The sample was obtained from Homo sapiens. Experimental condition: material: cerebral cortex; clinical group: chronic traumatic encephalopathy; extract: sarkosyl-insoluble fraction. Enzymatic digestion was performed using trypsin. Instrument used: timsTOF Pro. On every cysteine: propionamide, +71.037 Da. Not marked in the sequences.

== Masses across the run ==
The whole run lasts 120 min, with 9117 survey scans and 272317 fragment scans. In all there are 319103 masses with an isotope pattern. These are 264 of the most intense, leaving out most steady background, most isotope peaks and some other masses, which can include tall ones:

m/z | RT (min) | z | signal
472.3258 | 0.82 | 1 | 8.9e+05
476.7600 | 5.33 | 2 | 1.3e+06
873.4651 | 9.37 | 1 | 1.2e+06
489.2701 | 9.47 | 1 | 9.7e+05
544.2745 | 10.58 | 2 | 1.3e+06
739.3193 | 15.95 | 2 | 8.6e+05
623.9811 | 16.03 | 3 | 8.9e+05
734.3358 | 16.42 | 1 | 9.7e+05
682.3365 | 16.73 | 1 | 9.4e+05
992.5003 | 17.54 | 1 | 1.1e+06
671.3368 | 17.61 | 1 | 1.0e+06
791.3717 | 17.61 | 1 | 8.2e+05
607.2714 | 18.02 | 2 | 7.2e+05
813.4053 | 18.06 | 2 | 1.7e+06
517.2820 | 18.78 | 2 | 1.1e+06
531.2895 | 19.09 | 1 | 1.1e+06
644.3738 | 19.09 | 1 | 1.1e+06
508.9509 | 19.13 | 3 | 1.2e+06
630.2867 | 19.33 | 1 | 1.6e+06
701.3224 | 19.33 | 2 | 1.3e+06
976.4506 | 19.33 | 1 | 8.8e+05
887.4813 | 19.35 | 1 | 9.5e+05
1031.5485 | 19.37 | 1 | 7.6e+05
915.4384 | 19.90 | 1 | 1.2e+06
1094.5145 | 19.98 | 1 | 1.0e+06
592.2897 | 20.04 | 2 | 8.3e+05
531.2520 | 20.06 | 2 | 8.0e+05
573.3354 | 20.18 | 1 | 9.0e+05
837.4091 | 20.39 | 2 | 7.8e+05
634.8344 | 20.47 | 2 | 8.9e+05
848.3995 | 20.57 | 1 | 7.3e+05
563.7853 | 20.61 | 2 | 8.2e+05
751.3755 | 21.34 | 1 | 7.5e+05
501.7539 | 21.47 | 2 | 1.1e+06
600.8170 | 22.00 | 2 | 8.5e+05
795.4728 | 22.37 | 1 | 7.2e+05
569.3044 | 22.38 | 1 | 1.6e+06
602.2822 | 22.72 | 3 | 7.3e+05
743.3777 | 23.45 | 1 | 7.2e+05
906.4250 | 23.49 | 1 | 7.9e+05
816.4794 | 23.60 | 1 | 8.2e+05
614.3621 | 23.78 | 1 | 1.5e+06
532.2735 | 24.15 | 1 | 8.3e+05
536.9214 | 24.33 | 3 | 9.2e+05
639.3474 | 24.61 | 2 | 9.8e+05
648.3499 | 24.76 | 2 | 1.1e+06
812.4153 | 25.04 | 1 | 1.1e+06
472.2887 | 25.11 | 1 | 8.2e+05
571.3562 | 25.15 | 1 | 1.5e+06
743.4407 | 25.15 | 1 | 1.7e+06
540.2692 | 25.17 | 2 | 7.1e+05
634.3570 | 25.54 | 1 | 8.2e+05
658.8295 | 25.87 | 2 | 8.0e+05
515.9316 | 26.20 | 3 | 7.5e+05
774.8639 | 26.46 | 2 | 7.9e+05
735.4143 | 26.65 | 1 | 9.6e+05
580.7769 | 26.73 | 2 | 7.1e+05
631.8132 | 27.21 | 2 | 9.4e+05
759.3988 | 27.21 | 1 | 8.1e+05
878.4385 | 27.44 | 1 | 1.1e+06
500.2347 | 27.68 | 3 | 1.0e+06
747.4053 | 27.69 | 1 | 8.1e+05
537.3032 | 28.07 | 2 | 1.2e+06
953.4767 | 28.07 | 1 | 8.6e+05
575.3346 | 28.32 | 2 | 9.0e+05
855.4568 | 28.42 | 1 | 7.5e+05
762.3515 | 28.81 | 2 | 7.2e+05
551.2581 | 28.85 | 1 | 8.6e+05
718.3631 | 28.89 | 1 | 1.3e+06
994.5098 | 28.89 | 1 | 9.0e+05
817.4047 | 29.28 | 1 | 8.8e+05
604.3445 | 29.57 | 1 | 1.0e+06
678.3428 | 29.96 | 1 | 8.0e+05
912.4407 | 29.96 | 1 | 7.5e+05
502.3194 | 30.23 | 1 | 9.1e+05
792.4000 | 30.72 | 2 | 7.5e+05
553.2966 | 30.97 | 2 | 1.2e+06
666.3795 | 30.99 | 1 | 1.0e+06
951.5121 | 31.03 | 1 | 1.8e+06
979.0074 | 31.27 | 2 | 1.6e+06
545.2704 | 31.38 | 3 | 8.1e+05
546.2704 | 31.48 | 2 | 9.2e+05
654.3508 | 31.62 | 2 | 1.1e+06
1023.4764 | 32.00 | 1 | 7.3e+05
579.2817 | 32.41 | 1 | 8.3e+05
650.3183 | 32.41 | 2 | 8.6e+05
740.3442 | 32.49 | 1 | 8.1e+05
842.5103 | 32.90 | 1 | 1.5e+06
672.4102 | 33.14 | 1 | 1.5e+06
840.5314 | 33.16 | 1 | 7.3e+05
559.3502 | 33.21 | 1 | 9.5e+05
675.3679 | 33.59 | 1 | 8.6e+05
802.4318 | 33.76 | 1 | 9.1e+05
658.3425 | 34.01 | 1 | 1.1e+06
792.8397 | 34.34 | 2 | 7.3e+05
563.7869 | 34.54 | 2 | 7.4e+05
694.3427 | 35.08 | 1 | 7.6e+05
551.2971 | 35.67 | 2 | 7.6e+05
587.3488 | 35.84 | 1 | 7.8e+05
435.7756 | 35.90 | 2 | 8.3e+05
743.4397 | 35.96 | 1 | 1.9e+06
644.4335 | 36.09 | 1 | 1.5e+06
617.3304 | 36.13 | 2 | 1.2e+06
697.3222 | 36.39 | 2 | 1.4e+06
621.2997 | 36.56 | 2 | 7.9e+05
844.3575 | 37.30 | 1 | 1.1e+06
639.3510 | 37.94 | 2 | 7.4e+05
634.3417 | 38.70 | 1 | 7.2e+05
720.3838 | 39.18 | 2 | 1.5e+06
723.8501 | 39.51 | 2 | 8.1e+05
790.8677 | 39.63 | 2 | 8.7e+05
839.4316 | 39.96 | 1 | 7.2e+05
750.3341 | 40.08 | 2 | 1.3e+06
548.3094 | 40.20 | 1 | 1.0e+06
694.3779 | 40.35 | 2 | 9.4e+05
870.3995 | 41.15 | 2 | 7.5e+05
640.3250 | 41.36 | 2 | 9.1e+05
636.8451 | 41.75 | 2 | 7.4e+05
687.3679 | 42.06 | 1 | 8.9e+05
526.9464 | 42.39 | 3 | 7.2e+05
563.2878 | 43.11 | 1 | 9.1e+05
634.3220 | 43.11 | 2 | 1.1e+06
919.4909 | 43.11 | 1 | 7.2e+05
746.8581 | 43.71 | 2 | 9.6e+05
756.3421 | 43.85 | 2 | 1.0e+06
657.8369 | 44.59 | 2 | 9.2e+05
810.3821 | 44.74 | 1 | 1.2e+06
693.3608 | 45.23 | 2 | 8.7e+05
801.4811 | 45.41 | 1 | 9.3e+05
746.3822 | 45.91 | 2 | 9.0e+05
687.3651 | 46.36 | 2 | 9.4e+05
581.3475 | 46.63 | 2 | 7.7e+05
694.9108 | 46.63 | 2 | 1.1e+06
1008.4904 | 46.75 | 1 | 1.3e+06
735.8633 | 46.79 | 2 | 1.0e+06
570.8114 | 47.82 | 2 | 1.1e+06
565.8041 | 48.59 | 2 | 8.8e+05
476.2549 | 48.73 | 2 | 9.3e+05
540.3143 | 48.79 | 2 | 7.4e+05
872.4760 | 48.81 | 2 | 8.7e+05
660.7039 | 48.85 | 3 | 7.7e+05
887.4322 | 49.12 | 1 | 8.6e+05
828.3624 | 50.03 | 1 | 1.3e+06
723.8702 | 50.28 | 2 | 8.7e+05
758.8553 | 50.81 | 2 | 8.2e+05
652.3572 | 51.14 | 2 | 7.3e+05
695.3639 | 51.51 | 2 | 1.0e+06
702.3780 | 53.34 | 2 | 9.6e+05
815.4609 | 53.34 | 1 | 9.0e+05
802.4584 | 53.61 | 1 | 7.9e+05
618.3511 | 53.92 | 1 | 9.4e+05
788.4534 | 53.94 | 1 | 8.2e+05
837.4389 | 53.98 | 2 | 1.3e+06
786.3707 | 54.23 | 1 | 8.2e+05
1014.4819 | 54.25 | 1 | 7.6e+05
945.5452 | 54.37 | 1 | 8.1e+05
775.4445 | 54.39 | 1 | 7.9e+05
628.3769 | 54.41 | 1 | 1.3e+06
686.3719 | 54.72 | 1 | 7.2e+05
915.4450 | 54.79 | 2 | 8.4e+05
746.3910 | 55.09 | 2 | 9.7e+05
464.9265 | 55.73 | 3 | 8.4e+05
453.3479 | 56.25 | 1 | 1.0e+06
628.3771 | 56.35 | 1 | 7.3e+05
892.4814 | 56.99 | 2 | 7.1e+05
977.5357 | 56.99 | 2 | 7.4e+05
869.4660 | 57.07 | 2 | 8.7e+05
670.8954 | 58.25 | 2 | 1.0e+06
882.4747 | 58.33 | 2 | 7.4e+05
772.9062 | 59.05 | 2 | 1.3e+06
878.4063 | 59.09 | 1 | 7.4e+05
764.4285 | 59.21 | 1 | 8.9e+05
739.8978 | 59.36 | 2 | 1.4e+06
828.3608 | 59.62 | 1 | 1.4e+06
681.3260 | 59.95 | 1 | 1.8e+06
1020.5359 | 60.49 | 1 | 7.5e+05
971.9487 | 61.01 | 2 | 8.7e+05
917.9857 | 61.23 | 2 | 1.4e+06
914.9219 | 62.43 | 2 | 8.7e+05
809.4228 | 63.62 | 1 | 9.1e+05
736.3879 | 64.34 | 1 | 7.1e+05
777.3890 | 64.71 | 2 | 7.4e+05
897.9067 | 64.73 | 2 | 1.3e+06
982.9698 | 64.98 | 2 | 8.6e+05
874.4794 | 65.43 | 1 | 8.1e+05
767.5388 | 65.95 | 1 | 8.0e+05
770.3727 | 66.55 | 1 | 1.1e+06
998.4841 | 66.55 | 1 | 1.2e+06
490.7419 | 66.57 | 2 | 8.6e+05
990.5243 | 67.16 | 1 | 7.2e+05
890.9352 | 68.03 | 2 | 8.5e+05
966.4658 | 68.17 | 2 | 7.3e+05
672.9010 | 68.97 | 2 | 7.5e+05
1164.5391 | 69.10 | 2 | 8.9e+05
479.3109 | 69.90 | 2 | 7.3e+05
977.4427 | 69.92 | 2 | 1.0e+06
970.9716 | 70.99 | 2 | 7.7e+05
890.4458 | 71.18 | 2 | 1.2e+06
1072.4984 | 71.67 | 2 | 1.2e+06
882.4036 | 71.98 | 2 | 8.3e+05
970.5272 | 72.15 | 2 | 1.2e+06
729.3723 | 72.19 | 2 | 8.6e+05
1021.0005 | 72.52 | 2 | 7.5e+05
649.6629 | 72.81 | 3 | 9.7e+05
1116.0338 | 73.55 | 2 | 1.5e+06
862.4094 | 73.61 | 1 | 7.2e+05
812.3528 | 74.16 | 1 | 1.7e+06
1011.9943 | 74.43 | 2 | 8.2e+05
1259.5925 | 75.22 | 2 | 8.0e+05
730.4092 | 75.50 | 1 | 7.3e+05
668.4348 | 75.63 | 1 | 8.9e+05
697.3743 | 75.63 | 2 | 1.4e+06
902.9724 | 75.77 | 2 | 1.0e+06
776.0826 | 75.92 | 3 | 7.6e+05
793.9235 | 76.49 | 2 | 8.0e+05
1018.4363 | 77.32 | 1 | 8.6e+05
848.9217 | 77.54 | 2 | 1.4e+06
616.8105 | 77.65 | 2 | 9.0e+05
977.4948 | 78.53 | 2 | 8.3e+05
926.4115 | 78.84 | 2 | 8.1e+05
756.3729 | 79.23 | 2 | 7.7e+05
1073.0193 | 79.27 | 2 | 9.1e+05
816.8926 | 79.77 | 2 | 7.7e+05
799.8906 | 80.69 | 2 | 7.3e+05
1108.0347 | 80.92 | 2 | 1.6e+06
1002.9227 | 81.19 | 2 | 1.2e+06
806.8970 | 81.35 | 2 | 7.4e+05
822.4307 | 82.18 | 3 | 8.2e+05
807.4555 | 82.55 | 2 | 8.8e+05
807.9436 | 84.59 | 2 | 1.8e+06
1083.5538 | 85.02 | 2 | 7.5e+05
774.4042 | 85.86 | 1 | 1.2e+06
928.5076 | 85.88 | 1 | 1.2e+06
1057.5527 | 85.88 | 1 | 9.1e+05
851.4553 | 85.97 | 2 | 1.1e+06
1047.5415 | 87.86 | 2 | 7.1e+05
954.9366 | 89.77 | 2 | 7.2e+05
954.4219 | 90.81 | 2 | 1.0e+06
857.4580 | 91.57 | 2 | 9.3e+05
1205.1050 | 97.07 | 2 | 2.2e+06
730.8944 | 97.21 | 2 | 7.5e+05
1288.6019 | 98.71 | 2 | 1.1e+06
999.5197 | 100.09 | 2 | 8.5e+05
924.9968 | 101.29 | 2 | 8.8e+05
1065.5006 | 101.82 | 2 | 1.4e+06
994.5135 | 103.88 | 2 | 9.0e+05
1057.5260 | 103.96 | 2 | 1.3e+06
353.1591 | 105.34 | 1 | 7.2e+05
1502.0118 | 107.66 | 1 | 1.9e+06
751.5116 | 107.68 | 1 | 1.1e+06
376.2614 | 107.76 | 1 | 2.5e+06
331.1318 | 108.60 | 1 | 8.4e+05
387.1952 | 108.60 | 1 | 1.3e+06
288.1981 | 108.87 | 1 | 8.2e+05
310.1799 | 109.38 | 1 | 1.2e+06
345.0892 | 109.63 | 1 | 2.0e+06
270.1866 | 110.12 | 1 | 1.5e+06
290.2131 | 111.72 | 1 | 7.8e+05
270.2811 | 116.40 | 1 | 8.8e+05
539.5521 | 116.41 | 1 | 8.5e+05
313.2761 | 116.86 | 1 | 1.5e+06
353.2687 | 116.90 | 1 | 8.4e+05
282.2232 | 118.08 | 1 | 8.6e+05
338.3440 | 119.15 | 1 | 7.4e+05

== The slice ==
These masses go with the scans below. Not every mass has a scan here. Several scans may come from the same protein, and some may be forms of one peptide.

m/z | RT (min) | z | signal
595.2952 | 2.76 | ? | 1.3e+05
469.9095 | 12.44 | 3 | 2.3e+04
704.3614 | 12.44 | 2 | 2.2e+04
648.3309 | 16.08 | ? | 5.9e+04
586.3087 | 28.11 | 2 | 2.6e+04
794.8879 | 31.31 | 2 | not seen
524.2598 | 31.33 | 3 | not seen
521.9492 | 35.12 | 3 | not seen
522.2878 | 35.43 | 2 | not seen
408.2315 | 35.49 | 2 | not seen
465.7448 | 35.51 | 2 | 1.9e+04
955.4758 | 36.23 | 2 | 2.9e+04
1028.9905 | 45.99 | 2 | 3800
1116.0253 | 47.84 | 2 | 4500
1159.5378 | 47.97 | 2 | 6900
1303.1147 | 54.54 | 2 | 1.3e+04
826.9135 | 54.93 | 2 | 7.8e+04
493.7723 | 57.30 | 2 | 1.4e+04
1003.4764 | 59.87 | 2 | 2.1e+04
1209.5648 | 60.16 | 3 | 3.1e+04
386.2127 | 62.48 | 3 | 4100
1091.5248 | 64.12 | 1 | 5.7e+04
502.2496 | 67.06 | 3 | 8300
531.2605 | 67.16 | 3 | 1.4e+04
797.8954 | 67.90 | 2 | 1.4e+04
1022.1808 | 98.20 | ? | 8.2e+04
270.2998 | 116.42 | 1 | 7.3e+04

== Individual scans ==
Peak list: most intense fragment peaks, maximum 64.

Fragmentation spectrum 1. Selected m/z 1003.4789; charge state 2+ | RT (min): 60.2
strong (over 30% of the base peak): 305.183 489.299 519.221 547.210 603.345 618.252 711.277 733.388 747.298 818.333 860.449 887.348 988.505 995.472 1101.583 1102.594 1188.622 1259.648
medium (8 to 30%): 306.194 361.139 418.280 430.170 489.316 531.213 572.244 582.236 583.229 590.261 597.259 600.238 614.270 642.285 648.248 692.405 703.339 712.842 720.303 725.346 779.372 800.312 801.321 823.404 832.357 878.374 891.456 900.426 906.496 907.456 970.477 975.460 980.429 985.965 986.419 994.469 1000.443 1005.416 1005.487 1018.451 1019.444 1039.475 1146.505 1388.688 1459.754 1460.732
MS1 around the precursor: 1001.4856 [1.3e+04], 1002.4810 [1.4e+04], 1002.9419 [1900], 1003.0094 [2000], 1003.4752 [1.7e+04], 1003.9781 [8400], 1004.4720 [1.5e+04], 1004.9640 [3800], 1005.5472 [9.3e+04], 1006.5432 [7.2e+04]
Fragment ions: 305.183 = y3, 618.252 = b6, 988.505 = y9, 860.449 = y8, 547.210 = b5, 818.333 = b8, 489.299 = y5, 603.345 = y6, 1188.622 = y11, 1259.648 = y12, 887.348 = b9-H2O, 1102.594 = y10 isotope, 747.298 = b7, 519.221 = a5, 1101.583 = y10, 600.238 = b6-H2O, 1000.443 = b10-H2O, 900.426 = y17-H2O++, 823.404 = y15++, 1388.688 = y13, 970.477 = y9-H2O, 994.469 = prec-H2O++, 361.139 = b4, 1146.505 = b11, 590.261 = a6, 800.312 = b8-H2O, 1018.451 = b10, 430.170 = GDWA internal, 1459.754 = y14
Best match: STGDWAEASLQQENAITGK
Assignment confidence: firm
From: Reticulon-3 (RTN3, O95197)

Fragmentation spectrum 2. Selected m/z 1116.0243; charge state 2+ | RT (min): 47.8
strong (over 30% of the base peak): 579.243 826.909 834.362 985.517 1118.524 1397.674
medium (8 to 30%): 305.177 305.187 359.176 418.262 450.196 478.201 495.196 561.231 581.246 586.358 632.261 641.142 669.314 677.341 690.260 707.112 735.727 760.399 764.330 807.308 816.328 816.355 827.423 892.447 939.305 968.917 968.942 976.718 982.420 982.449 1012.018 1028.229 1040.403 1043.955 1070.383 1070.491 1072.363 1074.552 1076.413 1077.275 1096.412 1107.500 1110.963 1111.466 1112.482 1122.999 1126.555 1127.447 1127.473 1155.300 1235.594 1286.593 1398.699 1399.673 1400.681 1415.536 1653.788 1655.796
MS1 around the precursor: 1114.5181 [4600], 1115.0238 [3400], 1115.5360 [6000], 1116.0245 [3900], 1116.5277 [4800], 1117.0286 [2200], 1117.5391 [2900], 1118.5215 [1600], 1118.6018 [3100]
Fragment ions: 834.362 = b9, 579.243 = b6, 826.909 = y19++, 1397.674 = y16, 985.517 = y10, 816.355 = b9-H2O, 586.358 = y6, 561.231 = b6-H2O, 760.399 = y7, 1107.500 = prec-NH3++, 305.177 = y3, 418.262 = y4, 450.196 = b5
Best match: SSFGAEPSAPGGGGSPGACPALGTK
Assignment confidence: good
From: Reticulon-3 (RTN3, O95197)

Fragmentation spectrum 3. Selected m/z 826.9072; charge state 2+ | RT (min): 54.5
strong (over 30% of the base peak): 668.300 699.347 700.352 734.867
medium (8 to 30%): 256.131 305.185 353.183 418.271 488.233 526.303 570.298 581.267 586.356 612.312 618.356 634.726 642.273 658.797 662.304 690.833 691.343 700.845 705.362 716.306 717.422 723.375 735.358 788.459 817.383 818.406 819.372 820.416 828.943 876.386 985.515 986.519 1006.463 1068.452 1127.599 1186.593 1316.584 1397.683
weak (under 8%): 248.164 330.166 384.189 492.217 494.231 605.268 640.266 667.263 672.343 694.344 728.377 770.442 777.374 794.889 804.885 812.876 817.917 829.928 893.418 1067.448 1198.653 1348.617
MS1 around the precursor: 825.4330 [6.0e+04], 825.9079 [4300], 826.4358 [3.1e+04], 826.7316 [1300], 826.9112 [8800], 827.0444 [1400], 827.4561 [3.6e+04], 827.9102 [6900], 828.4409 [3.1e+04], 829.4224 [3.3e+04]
Against scan 2, the neutral mass is about 578.23 Da lighter. The peaks in common include scan 2's y3, y4, y6, y10 and y16. Moved by the same mass: that scan's b9 to 256.131 (b3 here).
Fragment ions: 699.347 = y16++, 668.300 = b9, 734.867 = y17++, 586.356 = y6, 818.406 = prec-NH3++, 986.519 = y10 isotope, 985.515 = y10, 305.185 = y3, 1397.683 = y16, 256.131 = b3, 418.271 = y4, 690.833 = y16-NH3++, 353.183 = b4, 1186.593 = y13, 581.267 = b8, 1067.448 = b13, 817.917 = prec-H2O++, 893.418 = b12, 248.164 = y2, 1348.617 = b16
Best match: PSAPGGGGSPGACPALGTK
Assignment confidence: firm
From: Reticulon-3 (RTN3, O95197)

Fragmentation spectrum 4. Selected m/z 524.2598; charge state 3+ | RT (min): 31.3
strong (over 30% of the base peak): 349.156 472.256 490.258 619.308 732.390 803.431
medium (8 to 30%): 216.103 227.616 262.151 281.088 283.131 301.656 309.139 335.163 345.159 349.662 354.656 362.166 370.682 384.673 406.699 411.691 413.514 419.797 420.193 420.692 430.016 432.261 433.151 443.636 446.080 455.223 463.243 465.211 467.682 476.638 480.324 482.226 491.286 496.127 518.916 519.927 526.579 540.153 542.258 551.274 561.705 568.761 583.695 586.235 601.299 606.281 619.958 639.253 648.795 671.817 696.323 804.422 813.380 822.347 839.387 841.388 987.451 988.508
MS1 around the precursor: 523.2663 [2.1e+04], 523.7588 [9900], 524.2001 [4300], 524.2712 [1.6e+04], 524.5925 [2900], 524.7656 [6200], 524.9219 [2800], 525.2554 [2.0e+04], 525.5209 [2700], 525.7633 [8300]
Fragment ions: 732.390 = y6, 619.308 = y5, 803.431 = y7, 490.258 = y4, 349.156 = b6++, 472.256 = y4-H2O, 283.131 = b5-H2O++, 601.299 = y5-H2O, 839.387 = b8, 822.347 = b8-NH3, 384.673 = b7++, 345.159 = b3-H2O, 420.193 = b8++, 988.508 = y9, 262.151 = y2
Best match: QFSHT(-18.01)NAALEEVSR
Assignment confidence: tentative
Other candidates: QFS(-18.01)HTNAALEEVSR, speculative
Too few site-determining ions to place the modification firmly.
From: Reticulon-3 (RTN3, O95197)

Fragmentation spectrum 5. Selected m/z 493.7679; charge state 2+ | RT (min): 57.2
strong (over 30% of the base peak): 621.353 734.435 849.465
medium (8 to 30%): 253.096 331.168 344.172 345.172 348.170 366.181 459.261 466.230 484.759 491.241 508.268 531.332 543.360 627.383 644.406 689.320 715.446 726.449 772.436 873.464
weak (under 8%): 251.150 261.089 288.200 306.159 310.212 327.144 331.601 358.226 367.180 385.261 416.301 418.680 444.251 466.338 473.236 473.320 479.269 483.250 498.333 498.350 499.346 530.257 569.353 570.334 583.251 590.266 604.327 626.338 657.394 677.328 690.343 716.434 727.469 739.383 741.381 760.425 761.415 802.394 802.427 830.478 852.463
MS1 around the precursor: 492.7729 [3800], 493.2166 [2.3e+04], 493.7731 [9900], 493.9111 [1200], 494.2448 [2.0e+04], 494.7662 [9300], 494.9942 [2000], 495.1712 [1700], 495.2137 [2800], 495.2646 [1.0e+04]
Fragment ions: 849.465 = y6, 734.435 = y5, 621.353 = y4, 348.170 = b3-H2O, 508.268 = y3, 491.241 = y3-NH3, 344.172 = y2-NH3, 366.181 = b3, 484.759 = prec-H2O++, 253.096 = b2, 479.269 = b4, 604.327 = y4-NH3, 626.338 = b5
Best match: HDLIFWR
Assignment confidence: firm
From: Reticulon-3 (RTN3, O95197)

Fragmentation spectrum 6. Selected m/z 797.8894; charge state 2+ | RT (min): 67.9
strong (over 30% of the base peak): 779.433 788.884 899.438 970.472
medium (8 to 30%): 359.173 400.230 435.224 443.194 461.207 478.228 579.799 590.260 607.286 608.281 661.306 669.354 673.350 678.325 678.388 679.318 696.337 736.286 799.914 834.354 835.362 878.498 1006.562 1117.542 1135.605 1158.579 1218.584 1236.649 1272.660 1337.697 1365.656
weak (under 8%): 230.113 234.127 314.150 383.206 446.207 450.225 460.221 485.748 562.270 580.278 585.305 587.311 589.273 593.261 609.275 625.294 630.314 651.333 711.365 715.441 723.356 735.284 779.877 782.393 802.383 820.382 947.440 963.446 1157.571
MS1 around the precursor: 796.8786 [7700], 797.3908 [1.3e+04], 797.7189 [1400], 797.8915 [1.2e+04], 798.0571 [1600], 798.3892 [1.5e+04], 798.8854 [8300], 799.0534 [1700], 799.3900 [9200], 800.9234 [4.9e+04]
Fragment ions: 899.438 = y7, 970.472 = y8, 788.884 = prec-H2O++, 1117.542 = y9, 461.207 = b4-NH3, 1218.584 = y10, 678.325 = b6-H2O, 400.230 = y3, 696.337 = b6, 673.350 = y5, 478.228 = b4, 607.286 = b5-H2O, 1365.656 = y11, 359.173 = b3-H2O, 460.221 = b4-H2O, 802.383 = y6, 450.225 = y7++, 383.206 = y3-NH3, 625.294 = b5, 230.113 = b2
Best match: QTFTFAPESWPQR
Assignment confidence: firm
From: Reticulon-3 (RTN3, O95197)

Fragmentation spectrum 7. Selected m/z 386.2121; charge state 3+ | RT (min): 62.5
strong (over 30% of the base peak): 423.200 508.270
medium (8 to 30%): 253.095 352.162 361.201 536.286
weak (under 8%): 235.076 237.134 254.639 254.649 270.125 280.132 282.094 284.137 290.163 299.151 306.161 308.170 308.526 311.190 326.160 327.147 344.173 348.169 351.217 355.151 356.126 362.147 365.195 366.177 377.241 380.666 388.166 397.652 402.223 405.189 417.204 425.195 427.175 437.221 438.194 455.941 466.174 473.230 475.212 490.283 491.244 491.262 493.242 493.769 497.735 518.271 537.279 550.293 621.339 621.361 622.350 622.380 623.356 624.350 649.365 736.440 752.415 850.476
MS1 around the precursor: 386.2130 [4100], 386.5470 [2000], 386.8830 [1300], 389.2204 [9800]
Relative to scan 5, this peptide measures about 170.09 Da heavier. The peaks in common include that scan's y3 and y4. Shifted by that mass: scan 5's b2 to 423.200 (b4 here), b3 to 536.286 (b5 here), b4 to 649.365 (b6 here).
Fragment ions: 508.270 = y3, 423.200 = b4, 536.286 = b5, 361.201 = y2, 253.095 = HD internal, 352.162 = VHD internal, 344.173 = y2-NH3, 308.170 = b3, 366.177 = HDL internal, 290.163 = b3-H2O, 621.361 = y4, 405.189 = b4-H2O, 493.769 = y7++, 649.365 = b6, 491.244 = y3-NH3, 518.271 = b5-H2O, 254.639 = y3++
Best match: AVHDLIFWR
Assignment confidence: firm
From: a variant or close relative of Reticulon-3 (RTN3, O95197)

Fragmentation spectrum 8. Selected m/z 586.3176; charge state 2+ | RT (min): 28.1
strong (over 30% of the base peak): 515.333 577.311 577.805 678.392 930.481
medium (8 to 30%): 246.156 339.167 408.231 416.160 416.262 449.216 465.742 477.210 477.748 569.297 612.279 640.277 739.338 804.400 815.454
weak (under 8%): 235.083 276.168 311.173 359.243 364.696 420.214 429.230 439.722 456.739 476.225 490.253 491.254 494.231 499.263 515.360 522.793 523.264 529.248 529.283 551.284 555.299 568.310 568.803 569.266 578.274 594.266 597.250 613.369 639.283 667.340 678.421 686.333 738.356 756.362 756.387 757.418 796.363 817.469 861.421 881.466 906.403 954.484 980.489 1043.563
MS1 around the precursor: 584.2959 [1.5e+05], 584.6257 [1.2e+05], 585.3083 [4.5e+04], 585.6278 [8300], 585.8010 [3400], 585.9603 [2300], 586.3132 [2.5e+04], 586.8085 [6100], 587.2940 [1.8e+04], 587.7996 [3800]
Fragment ions: 577.805 = prec-NH3++, 678.392 = y6, 577.311 = prec-H2O++, 930.481 = y8, 515.333 = y5, 416.262 = y4, 815.454 = y7, 477.210 = b4-NH3, 408.231 = y7++, 465.742 = y8++, 339.167 = b3-H2O, 640.277 = b5-NH3, 739.338 = b6-NH3, 246.156 = y2, 456.739 = y8-H2O++, 476.225 = b4-H2O, 796.363 = b7-NH3, 359.243 = y3, 1043.563 = y9, 499.263 = b9++, 738.356 = b6-H2O, 639.283 = b5-H2O, 756.362 = b6, 980.489 = b9-NH3, 494.231 = b4, 490.253 = b9-H2O++
Best match: QIDHYVGIAR
Assignment confidence: firm
From: Reticulon-3 (RTN3, O95197)

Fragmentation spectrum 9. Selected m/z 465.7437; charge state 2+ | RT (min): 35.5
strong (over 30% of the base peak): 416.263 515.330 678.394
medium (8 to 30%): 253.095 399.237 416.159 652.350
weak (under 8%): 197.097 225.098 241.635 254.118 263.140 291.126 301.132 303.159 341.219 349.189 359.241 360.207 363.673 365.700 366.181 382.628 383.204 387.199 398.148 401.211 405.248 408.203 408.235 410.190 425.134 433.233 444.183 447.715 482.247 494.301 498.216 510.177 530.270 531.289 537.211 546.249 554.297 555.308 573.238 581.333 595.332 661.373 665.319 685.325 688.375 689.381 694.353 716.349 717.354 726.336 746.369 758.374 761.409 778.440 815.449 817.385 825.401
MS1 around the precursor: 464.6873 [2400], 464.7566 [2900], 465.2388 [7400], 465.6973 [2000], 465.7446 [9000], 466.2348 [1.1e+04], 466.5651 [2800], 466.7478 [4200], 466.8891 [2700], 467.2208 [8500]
Against scan 8, this peptide measures about 241.15 Da lighter. Shared peaks include scan 8's y3, y4, y5, y6, y7 and y7++.
Fragment ions: 678.394 = y6, 515.330 = y5, 416.263 = y4, 253.095 = b2, 416.159 = b3, 399.237 = y4-NH3, 263.140 = YV internal, 398.148 = b3-H2O, 359.241 = y3, 408.235 = y7++, 661.373 = y6-NH3, 685.325 = b6, 341.219 = VGIA internal, 225.098 = a2, 815.449 = y7, 301.132 = HY internal
Best match: DHYVGIAR
Assignment confidence: firm
From: Reticulon-3 (RTN3, O95197)

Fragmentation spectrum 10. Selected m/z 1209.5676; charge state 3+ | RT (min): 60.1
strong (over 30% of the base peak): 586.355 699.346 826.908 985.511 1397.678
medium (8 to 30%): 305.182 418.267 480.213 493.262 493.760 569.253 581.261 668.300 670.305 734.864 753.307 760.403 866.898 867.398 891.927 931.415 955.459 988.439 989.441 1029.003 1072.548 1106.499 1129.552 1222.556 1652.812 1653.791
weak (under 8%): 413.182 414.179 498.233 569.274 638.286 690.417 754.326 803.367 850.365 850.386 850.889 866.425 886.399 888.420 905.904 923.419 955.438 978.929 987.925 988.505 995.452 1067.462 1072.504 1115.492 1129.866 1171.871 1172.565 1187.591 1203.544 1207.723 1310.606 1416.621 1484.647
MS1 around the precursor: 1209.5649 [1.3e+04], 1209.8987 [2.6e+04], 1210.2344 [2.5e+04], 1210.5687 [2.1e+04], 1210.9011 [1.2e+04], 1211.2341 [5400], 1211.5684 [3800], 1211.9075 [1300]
Against scan 2, this peptide measures about 1395.65 Da heavier. Recurring here: scan 2's y3, y4, y6, y7, y10, y16 and y19++.
Fragment ions: 826.908 = y19++, 699.346 = y16++, 1397.678 = y16, 586.355 = y6, 985.511 = y10, 1129.552 = y12, 734.864 = y17++, 760.403 = y7, 1222.556 = b12, 569.253 = b6, 867.398 = b9-H2O, 418.267 = y4, 305.182 = y3, 670.305 = b7, 1652.812 = y19, 1029.003 = y23++, 1072.548 = y11, 480.213 = b5-H2O, 955.459 = y22++, 493.262 = y10++, 1106.499 = b23-H2O++, 987.925 = b20++, 1115.492 = b23++, 850.889 = b17-H2O++ isotope, 1203.544 = prec-H2O+++, 850.386 = b17-H2O++, 923.419 = b19++, 978.929 = b20-H2O++, 414.179 = ACPA internal, 1171.871 = y38+++, 1072.504 = y24++
Best match: (+42.01)-AEPSAATQSHSISSSSFGAEPSAPGGGGSPGACPALGTK
Assignment confidence: good
From: Reticulon-3 (RTN3, O95197)

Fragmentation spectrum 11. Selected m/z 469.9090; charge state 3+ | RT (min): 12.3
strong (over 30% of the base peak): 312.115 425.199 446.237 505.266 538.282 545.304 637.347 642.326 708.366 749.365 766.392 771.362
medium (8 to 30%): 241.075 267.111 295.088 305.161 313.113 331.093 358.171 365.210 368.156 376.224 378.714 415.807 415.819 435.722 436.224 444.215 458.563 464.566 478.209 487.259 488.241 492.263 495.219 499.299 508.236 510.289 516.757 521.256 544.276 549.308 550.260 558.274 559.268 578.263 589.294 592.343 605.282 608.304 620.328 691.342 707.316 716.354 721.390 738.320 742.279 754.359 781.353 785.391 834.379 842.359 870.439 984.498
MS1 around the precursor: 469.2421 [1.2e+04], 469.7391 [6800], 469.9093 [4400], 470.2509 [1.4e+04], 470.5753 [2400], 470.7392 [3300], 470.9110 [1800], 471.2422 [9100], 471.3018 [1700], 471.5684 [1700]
Fragment ions: 425.199 = b3, 312.115 = b2, 766.392 = b6, 642.326 = y5, 637.347 = b5, 505.266 = y4, 538.282 = b4, 771.362 = y6, 510.289 = a4, 870.439 = y7, 376.224 = y3, 516.757 = b8++, 368.156 = HET internal, 495.219 = VEHE internal, 558.274 = b9-H2O++, 487.259 = y4-H2O, 488.241 = y4-NH3, 435.722 = y7++, 492.263 = y8++
Best match: CHLLVEHETQK
Assignment confidence: firm
From: STE20-like serine/threonine-protein kinase (SLK, Q9H2G2) (or a close relative)

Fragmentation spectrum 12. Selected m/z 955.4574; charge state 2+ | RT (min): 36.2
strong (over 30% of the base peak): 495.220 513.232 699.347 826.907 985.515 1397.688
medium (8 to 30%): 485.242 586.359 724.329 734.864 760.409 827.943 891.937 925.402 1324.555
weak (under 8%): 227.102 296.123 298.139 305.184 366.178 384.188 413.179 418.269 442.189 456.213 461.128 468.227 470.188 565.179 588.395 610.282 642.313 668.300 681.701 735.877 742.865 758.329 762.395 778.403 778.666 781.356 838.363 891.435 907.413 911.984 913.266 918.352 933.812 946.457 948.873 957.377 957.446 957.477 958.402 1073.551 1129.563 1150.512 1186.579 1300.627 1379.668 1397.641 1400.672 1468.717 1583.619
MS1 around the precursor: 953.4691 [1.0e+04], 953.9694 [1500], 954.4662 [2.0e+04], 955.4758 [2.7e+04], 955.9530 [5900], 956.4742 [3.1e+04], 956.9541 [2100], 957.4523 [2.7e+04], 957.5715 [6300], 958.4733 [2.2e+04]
Compared with scan 3, the neutral mass is about 257.10 Da heavier. Recurring here: that scan's y3, y4, y6, y10, y13, y16, y16++ and y17++. Moved by the same mass: that scan's b3 to 513.232 (b6 here), b4 to 610.282 (b7 here), b8 to 838.363 (b11 here), b9 to 925.402 (b12 here), b12 to 1150.512 (b15 here).
Fragment ions: 513.232 = b6, 1397.688 = y16, 826.907 = y19++, 699.347 = y16++, 985.515 = y10, 495.220 = b6-H2O, 925.402 = b12, 586.359 = y6, 734.864 = y17++, 760.409 = y7, 1324.555 = b16, 724.329 = b9, 305.184 = y3, 946.457 = prec-H2O++, 1150.512 = b15, 1186.579 = y13, 418.269 = y4, 1468.717 = y17, 891.435 = y20++, 413.179 = PGGGGS internal, 442.189 = b5, 1129.563 = y12, 838.363 = b11, 781.356 = b10, 1379.668 = y16-H2O, 610.282 = b7, 642.313 = y15-NH3++, 1300.627 = y15, 298.139 = AEP internal, 227.102 = EP internal
Best match: GAEPSAPGGGGSPGACPALGTK
Assignment confidence: firm
From: Reticulon-3 (RTN3, O95197)

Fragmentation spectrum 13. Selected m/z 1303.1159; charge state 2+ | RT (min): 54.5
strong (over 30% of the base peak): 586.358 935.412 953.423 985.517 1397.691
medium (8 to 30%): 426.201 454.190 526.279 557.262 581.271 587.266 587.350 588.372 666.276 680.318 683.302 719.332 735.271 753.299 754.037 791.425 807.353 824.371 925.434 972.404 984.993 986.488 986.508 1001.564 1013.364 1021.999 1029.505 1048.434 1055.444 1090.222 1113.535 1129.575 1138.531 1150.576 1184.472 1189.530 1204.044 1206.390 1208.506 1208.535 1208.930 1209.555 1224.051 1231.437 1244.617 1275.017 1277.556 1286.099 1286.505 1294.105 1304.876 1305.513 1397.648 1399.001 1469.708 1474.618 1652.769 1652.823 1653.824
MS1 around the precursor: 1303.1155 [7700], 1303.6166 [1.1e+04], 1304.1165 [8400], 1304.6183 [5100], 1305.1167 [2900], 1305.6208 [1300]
Compared with scan 2, the neutral mass is about 374.18 Da heavier. The peaks in common include scan 2's y6, y10 and y16. Moved by the same mass: scan 2's b5 to 824.371 (b9 here), b6 to 953.423 (b10 here), b9 to 1208.535 (b13 here).
Fragment ions: 953.423 = b10, 586.358 = y6, 1397.691 = y16, 935.412 = b10-H2O, 985.517 = y10, 1208.535 = b13, 1294.105 = prec-H2O++, 925.434 = a10, 1653.824 = y19 isotope, 824.371 = b9, 1652.823 = y19, 1129.575 = y12
Best match: SISSSSFGAEPSAPGGGGSPGACPALGTK
Assignment confidence: tentative
From: Reticulon-3 (RTN3, O95197), if the peptide is right

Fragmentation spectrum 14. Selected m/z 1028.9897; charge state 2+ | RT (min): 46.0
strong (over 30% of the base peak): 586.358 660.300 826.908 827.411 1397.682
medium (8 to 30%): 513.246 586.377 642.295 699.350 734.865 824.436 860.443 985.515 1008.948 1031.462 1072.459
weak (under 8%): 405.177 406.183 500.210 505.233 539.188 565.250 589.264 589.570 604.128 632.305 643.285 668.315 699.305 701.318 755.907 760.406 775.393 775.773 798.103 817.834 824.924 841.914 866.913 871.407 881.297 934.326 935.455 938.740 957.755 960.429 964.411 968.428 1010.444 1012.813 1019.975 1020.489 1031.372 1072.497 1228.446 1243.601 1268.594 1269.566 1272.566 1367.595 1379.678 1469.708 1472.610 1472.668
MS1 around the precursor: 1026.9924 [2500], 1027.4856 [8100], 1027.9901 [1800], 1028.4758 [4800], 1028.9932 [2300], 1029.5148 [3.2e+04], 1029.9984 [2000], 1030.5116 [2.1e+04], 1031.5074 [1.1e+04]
Against scan 12, this peptide measures about 147.06 Da heavier. Shared peaks include that scan's y6, y7, y10, y16, y16++, y17++ and y19++. Moved by the same mass: scan 12's b5 to 589.264 (b6 here), b6 to 660.300 (b7 here), b9 to 871.407 (b10 here), b12 to 1072.459 (b13 here).
Fragment ions: 660.300 = b7, 1397.682 = y16, 586.358 = y6, 826.908 = y19++, 985.515 = y10, 642.295 = b7-H2O, 1072.459 = b13, 699.350 = y16++, 734.865 = y17++, 1020.489 = prec-NH3++, 1243.601 = y14, 632.305 = a7, 1379.678 = y16-H2O, 760.406 = y7, 589.264 = b6, 871.407 = b10, 1019.975 = prec-H2O++, 405.177 = b4
Best match: FGAEPSAPGGGGSPGACPALGTK
Assignment confidence: good
From: Reticulon-3 (RTN3, O95197)

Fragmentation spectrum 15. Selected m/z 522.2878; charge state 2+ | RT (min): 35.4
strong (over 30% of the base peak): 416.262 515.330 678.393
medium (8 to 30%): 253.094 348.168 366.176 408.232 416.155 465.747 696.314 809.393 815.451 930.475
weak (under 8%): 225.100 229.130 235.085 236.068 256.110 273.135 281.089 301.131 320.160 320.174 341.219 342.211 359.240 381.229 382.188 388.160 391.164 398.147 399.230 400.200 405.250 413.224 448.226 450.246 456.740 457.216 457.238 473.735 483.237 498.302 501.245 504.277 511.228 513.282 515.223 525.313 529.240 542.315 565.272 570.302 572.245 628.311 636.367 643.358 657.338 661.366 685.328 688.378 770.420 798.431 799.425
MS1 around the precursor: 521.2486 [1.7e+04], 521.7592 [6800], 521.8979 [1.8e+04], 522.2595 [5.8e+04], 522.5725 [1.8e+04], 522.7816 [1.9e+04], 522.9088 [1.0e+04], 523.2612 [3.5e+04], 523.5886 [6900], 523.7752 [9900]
Relative to scan 9, this peptide measures about 113.09 Da heavier. Shared peaks include scan 9's y3, y4, y5, y6, y7 and y7++. Moved by the same mass: that scan's b2 to 366.176 (b3 here), b3 to 529.240 (b4 here).
Fragment ions: 678.393 = y6, 515.330 = y5, 416.262 = y4, 408.232 = y7++, 366.176 = b3, 815.451 = y7, 465.747 = y8++, 416.155 = DHY internal, 930.475 = y8, 253.094 = DH internal, 348.168 = b3-H2O, 529.240 = b4, 273.135 = HY-CO internal, 301.131 = HY internal, 501.245 = a4, 513.282 = prec-H2O++, 399.230 = y4-NH3, 661.366 = y6-NH3, 457.238 = y8-H2O++ isotope, 456.740 = y8-H2O++, 359.240 = y3, 685.328 = b6, 498.302 = y5-NH3, 511.228 = b4-H2O, 320.160 = YVG internal, 515.223 = DHYV internal, 798.431 = y7-NH3, 342.211 = y3-NH3, 457.216 = HYVG internal, 229.130 = y2-NH3, 657.338 = a6, 400.200 = HYV internal, 225.100 = DH-CO internal, 628.311 = b5, 341.219 = VGIA internal
Best match: IDHYVGIAR
Assignment confidence: firm
From: Reticulon-3 (RTN3, O95197)

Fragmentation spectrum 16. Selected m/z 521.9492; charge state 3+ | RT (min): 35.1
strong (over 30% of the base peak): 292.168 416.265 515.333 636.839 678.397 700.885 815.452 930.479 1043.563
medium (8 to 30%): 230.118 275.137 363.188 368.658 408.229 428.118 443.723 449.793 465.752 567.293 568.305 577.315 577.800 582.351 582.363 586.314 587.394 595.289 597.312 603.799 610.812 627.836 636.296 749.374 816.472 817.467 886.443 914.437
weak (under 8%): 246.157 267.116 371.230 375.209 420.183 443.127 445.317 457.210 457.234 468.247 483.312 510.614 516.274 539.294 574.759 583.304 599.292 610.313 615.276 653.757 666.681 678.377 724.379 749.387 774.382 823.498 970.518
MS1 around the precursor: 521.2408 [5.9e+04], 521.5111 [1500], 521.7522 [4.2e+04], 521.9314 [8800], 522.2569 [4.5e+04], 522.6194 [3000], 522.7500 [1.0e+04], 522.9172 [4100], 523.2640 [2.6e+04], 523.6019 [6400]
Compared with scan 8, the neutral mass is about 392.21 Da heavier. The peaks in common include scan 8's y4, y5, y6, y7, y7++, y8, y8++ and y9. Shifted by that mass: that scan's b4 to 886.443 (b7 here).
Fragment ions: 515.333 = y5, 636.839 = y11++, 678.397 = y6, 930.479 = y8, 815.452 = y7, 416.265 = y4, 1043.563 = y9, 700.885 = y12++, 292.168 = b2, 627.836 = y11-H2O++, 577.800 = y10-NH3++, 586.314 = y10++, 408.229 = y7++, 465.752 = y8++, 577.315 = y10-H2O++, 886.443 = b7, 443.723 = b7++, 275.137 = b2-NH3, 516.274 = prec-NH3+++, 749.387 = b6, 246.157 = y2, 375.209 = b3-H2O, 457.234 = y8-NH3++
Best match: YKTQIDHYVGIAR
Assignment confidence: firm
From: Reticulon-3 (RTN3, O95197)

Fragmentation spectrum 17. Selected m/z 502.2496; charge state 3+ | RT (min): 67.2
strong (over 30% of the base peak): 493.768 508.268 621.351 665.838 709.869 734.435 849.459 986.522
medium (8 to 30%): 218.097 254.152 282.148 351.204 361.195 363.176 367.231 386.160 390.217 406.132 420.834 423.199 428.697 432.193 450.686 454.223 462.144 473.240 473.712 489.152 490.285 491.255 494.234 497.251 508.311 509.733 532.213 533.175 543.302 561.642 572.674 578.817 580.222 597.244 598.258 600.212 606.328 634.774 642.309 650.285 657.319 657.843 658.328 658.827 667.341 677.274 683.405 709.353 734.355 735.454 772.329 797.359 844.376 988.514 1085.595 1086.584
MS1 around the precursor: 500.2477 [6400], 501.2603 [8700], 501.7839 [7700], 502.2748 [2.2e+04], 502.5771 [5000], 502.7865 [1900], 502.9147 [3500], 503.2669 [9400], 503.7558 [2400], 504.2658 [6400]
Relative to scan 7, this peptide measures about 348.11 Da heavier. Recurring here: scan 7's y2, y3, y4 and y7++.
Fragment ions: 665.838 = y10++, 986.522 = y7, 849.459 = y6, 508.268 = y3, 621.351 = y4, 493.768 = y7++, 734.435 = y5, 709.353 = y11++, 578.817 = y9++, 543.302 = y8++, 1085.595 = y8, 386.160 = b7++, 361.195 = y2, 423.199 = AVHD internal, 432.193 = SCAV internal, 473.240 = y11+++, 657.319 = y10-NH3++
Best match: SSCAVHDLIFWR
Assignment confidence: firm
From: a variant or close relative of Reticulon-3 (RTN3, O95197)

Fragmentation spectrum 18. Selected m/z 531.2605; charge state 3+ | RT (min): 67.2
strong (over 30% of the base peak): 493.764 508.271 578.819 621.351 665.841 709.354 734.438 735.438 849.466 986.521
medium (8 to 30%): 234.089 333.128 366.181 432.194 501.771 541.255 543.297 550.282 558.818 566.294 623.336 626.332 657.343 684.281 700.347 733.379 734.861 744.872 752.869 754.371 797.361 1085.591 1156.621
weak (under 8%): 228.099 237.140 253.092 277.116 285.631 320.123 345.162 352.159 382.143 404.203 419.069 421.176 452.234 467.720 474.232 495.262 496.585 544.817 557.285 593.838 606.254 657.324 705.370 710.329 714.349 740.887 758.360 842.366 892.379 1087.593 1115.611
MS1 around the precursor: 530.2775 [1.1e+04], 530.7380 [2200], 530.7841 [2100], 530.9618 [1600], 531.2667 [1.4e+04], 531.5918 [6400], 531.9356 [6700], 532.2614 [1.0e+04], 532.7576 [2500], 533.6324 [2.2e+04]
Relative to scan 17, the neutral mass is about 87.03 Da heavier. Recurring here: scan 17's y6, y7, y7++, y8, y8++, y9++, y10++ and y11++.
Fragment ions: 986.521 = y7, 508.271 = y3, 709.354 = y11++, 849.466 = y6, 621.351 = y4, 493.764 = y7++, 578.819 = y9++, 665.841 = y10++, 734.438 = y5, 1085.591 = y8, 543.297 = y8++, 700.347 = y11-H2O++, 1156.621 = y9, 752.869 = y12++, 432.194 = SCAV internal, 606.254 = b6, 345.162 = CAV internal, 253.092 = HD internal, 352.159 = VHD internal, 657.324 = y10-NH3++
Best match: SSSCAVHDLIFWR
Assignment confidence: firm
From: a variant or close relative of Reticulon-3 (RTN3, O95197)

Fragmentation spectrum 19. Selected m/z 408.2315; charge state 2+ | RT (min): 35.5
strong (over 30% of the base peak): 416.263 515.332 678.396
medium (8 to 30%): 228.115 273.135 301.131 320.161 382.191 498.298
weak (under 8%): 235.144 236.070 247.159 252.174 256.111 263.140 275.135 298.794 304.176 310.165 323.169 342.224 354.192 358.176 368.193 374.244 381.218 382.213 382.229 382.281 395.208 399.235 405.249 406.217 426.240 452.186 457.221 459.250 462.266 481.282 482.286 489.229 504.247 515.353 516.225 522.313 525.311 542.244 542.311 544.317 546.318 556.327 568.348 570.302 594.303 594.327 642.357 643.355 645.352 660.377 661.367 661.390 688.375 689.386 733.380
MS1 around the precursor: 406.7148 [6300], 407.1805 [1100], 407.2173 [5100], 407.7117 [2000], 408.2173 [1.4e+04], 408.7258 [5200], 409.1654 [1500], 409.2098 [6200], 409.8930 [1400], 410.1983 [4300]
Relative to scan 9, the neutral mass is about 115.02 Da lighter. Shared peaks include scan 9's y4, y5 and y6. Moved by the same mass: that scan's b3 to 301.131 (b2 here), b6 to 570.302 (b5 here).
Fragment ions: 678.396 = y6, 515.332 = y5, 416.263 = y4, 273.135 = a2, 320.161 = YVG internal, 382.191 = b3-H2O, 301.131 = b2, 263.140 = YV internal, 457.221 = b4, 661.367 = y6-NH3, 235.144 = YV-CO internal, 399.235 = y4-NH3, 570.302 = b5, 542.311 = a5
Best match: HYVGIAR
Assignment confidence: firm
From: Reticulon-3 (RTN3, O95197)

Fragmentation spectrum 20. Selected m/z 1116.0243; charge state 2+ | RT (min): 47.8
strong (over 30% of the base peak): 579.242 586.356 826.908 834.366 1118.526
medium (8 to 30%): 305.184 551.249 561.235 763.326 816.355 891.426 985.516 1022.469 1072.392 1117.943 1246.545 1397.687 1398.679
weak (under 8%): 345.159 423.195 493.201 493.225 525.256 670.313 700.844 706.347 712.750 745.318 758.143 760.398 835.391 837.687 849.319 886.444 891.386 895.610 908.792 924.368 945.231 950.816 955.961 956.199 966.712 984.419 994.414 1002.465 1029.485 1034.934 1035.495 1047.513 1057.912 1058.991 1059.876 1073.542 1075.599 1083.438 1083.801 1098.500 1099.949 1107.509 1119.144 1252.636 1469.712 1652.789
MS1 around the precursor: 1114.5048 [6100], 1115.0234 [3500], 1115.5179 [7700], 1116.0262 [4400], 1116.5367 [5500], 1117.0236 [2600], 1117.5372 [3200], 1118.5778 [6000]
The same precursor as scan 2 and at about the same time. Shared peaks include scan 2's b6, b9, y3, y6, y7, y10, y16 and y19++.
Fragment ions: 834.366 = b9, 826.908 = y19++, 586.356 = y6, 579.242 = b6, 985.516 = y10, 1398.679 = y16 isotope, 1397.687 = y16, 561.235 = b6-H2O, 305.184 = y3, 816.355 = b9-H2O, 1246.545 = b15, 551.249 = a6, 763.326 = b8, 891.426 = y20++, 1107.509 = prec-NH3++, 1652.789 = y19, 745.318 = b8-H2O, 760.398 = y7
Best match: SSFGAEPSAPGGGGSPGACPALGTK
Assignment confidence: good
From: Reticulon-3 (RTN3, O95197)

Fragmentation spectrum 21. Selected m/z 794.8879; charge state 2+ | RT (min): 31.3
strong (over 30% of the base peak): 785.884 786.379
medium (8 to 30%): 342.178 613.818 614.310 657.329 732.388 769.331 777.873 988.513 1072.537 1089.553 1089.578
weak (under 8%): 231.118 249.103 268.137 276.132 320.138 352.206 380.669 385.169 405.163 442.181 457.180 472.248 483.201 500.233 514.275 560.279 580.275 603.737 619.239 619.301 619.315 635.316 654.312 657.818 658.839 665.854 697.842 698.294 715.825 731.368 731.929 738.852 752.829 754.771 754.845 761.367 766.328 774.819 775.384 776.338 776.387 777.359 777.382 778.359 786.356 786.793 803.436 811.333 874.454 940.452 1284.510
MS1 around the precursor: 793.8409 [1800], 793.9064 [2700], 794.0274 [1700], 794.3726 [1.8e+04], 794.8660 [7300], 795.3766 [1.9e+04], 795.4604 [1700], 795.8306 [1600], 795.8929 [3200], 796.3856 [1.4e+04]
Fragment ions: 786.379 = prec-NH3++, 785.884 = prec-H2O++, 988.513 = y9, 1089.553 = y10, 732.388 = y6, 1072.537 = y10-NH3, 657.329 = y12++, 613.818 = y11++, 769.331 = b7-NH3, 874.454 = y8, 500.233 = b4, 472.248 = y4-H2O, 803.436 = y7, 619.301 = y5, 483.201 = b4-NH3, 698.294 = b6-NH3, 385.169 = b7-NH3++, 786.356 = b7, 276.132 = b2
Best match: QFSHTNAALEEVSR
Assignment confidence: firm
From: Reticulon-3 (RTN3, O95197)

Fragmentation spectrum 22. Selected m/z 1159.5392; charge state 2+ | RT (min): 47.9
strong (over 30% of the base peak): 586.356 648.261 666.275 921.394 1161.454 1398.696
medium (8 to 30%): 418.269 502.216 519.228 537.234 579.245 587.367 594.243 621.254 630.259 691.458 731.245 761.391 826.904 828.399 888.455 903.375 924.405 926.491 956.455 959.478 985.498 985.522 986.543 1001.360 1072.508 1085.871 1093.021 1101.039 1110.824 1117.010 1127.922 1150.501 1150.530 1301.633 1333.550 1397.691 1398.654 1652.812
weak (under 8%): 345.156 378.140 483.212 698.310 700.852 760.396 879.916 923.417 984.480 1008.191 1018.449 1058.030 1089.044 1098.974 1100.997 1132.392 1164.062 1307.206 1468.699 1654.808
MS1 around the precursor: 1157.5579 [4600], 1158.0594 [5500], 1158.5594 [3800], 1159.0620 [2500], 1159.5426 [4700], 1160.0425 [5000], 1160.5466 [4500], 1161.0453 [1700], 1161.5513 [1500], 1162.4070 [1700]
Against scan 2, the neutral mass is about 87.03 Da heavier. The peaks in common include that scan's y4, y6, y7, y10, y16 and y19++. Shifted by that mass: scan 2's b5 to 537.234 (b6 here), b6 to 666.275 (b7 here), b9 to 921.394 (b10 here).
Fragment ions: 666.275 = b7, 921.394 = b10, 586.356 = y6, 648.261 = b7-H2O, 1397.691 = y16, 1150.530 = prec-H2O++, 418.269 = y4, 826.904 = y19++, 519.228 = b6-H2O, 903.375 = b10-H2O, 1652.812 = y19, 537.234 = b6, 1333.550 = b16, 1072.508 = y24++, 985.522 = y10, 888.455 = y9, 760.396 = y7, 1468.699 = y17, 1018.449 = b11
Best match: SSSFGAEPSAPGGGGSPGACPALGTK
Assignment confidence: good
From: Reticulon-3 (RTN3, O95197)

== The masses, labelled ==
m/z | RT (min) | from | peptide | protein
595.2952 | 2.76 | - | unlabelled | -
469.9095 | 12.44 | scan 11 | CHLLVEHETQK | SLK (or a close relative)
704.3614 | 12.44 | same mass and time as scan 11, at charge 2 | CHLLVEHETQK | SLK (or a close relative)
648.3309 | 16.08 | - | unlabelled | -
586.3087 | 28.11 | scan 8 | QIDHYVGIAR | RTN3
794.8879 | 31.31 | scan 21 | QFSHTNAALEEVSR | RTN3
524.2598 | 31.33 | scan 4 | QFSHT(-18.01)NAALEEVSR (site uncertain) | RTN3
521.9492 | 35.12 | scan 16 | YKTQIDHYVGIAR | RTN3
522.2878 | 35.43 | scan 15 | IDHYVGIAR | RTN3
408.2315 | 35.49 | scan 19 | HYVGIAR | RTN3
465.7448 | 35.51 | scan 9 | DHYVGIAR | RTN3
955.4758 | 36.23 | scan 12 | GAEPSAPGGGGSPGACPALGTK | RTN3
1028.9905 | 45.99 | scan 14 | FGAEPSAPGGGGSPGACPALGTK | RTN3
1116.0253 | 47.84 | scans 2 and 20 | SSFGAEPSAPGGGGSPGACPALGTK | RTN3
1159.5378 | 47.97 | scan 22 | SSSFGAEPSAPGGGGSPGACPALGTK | RTN3
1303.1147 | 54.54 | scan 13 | SISSSSFGAEPSAPGGGGSPGACPALGTK (uncertain) | RTN3, if the peptide is right
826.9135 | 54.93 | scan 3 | PSAPGGGGSPGACPALGTK | RTN3
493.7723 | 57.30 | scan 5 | HDLIFWR | RTN3
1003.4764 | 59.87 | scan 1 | STGDWAEASLQQENAITGK | RTN3
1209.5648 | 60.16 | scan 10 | (+42.01)-AEPSAATQSHSISSSSFGAEPSAPGGGGSPGACPALGTK | RTN3
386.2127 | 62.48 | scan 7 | AVHDLIFWR | a variant or close relative of RTN3
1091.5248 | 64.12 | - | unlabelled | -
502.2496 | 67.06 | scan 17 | SSCAVHDLIFWR | a variant or close relative of RTN3
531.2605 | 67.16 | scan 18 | SSSCAVHDLIFWR | a variant or close relative of RTN3
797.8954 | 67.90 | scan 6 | QTFTFAPESWPQR | RTN3
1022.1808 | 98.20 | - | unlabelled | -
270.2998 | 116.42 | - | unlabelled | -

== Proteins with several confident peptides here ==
- Scans 1, 2, 3, 4, 5, 6, 7, 8, 9, 10, 12, 14, 15, 16, 17, 18, 19, 20, 21 and 22: 18 peptides of Reticulon-3 (RTN3, O95197) or of its close relatives. Scan 13 may belong here too.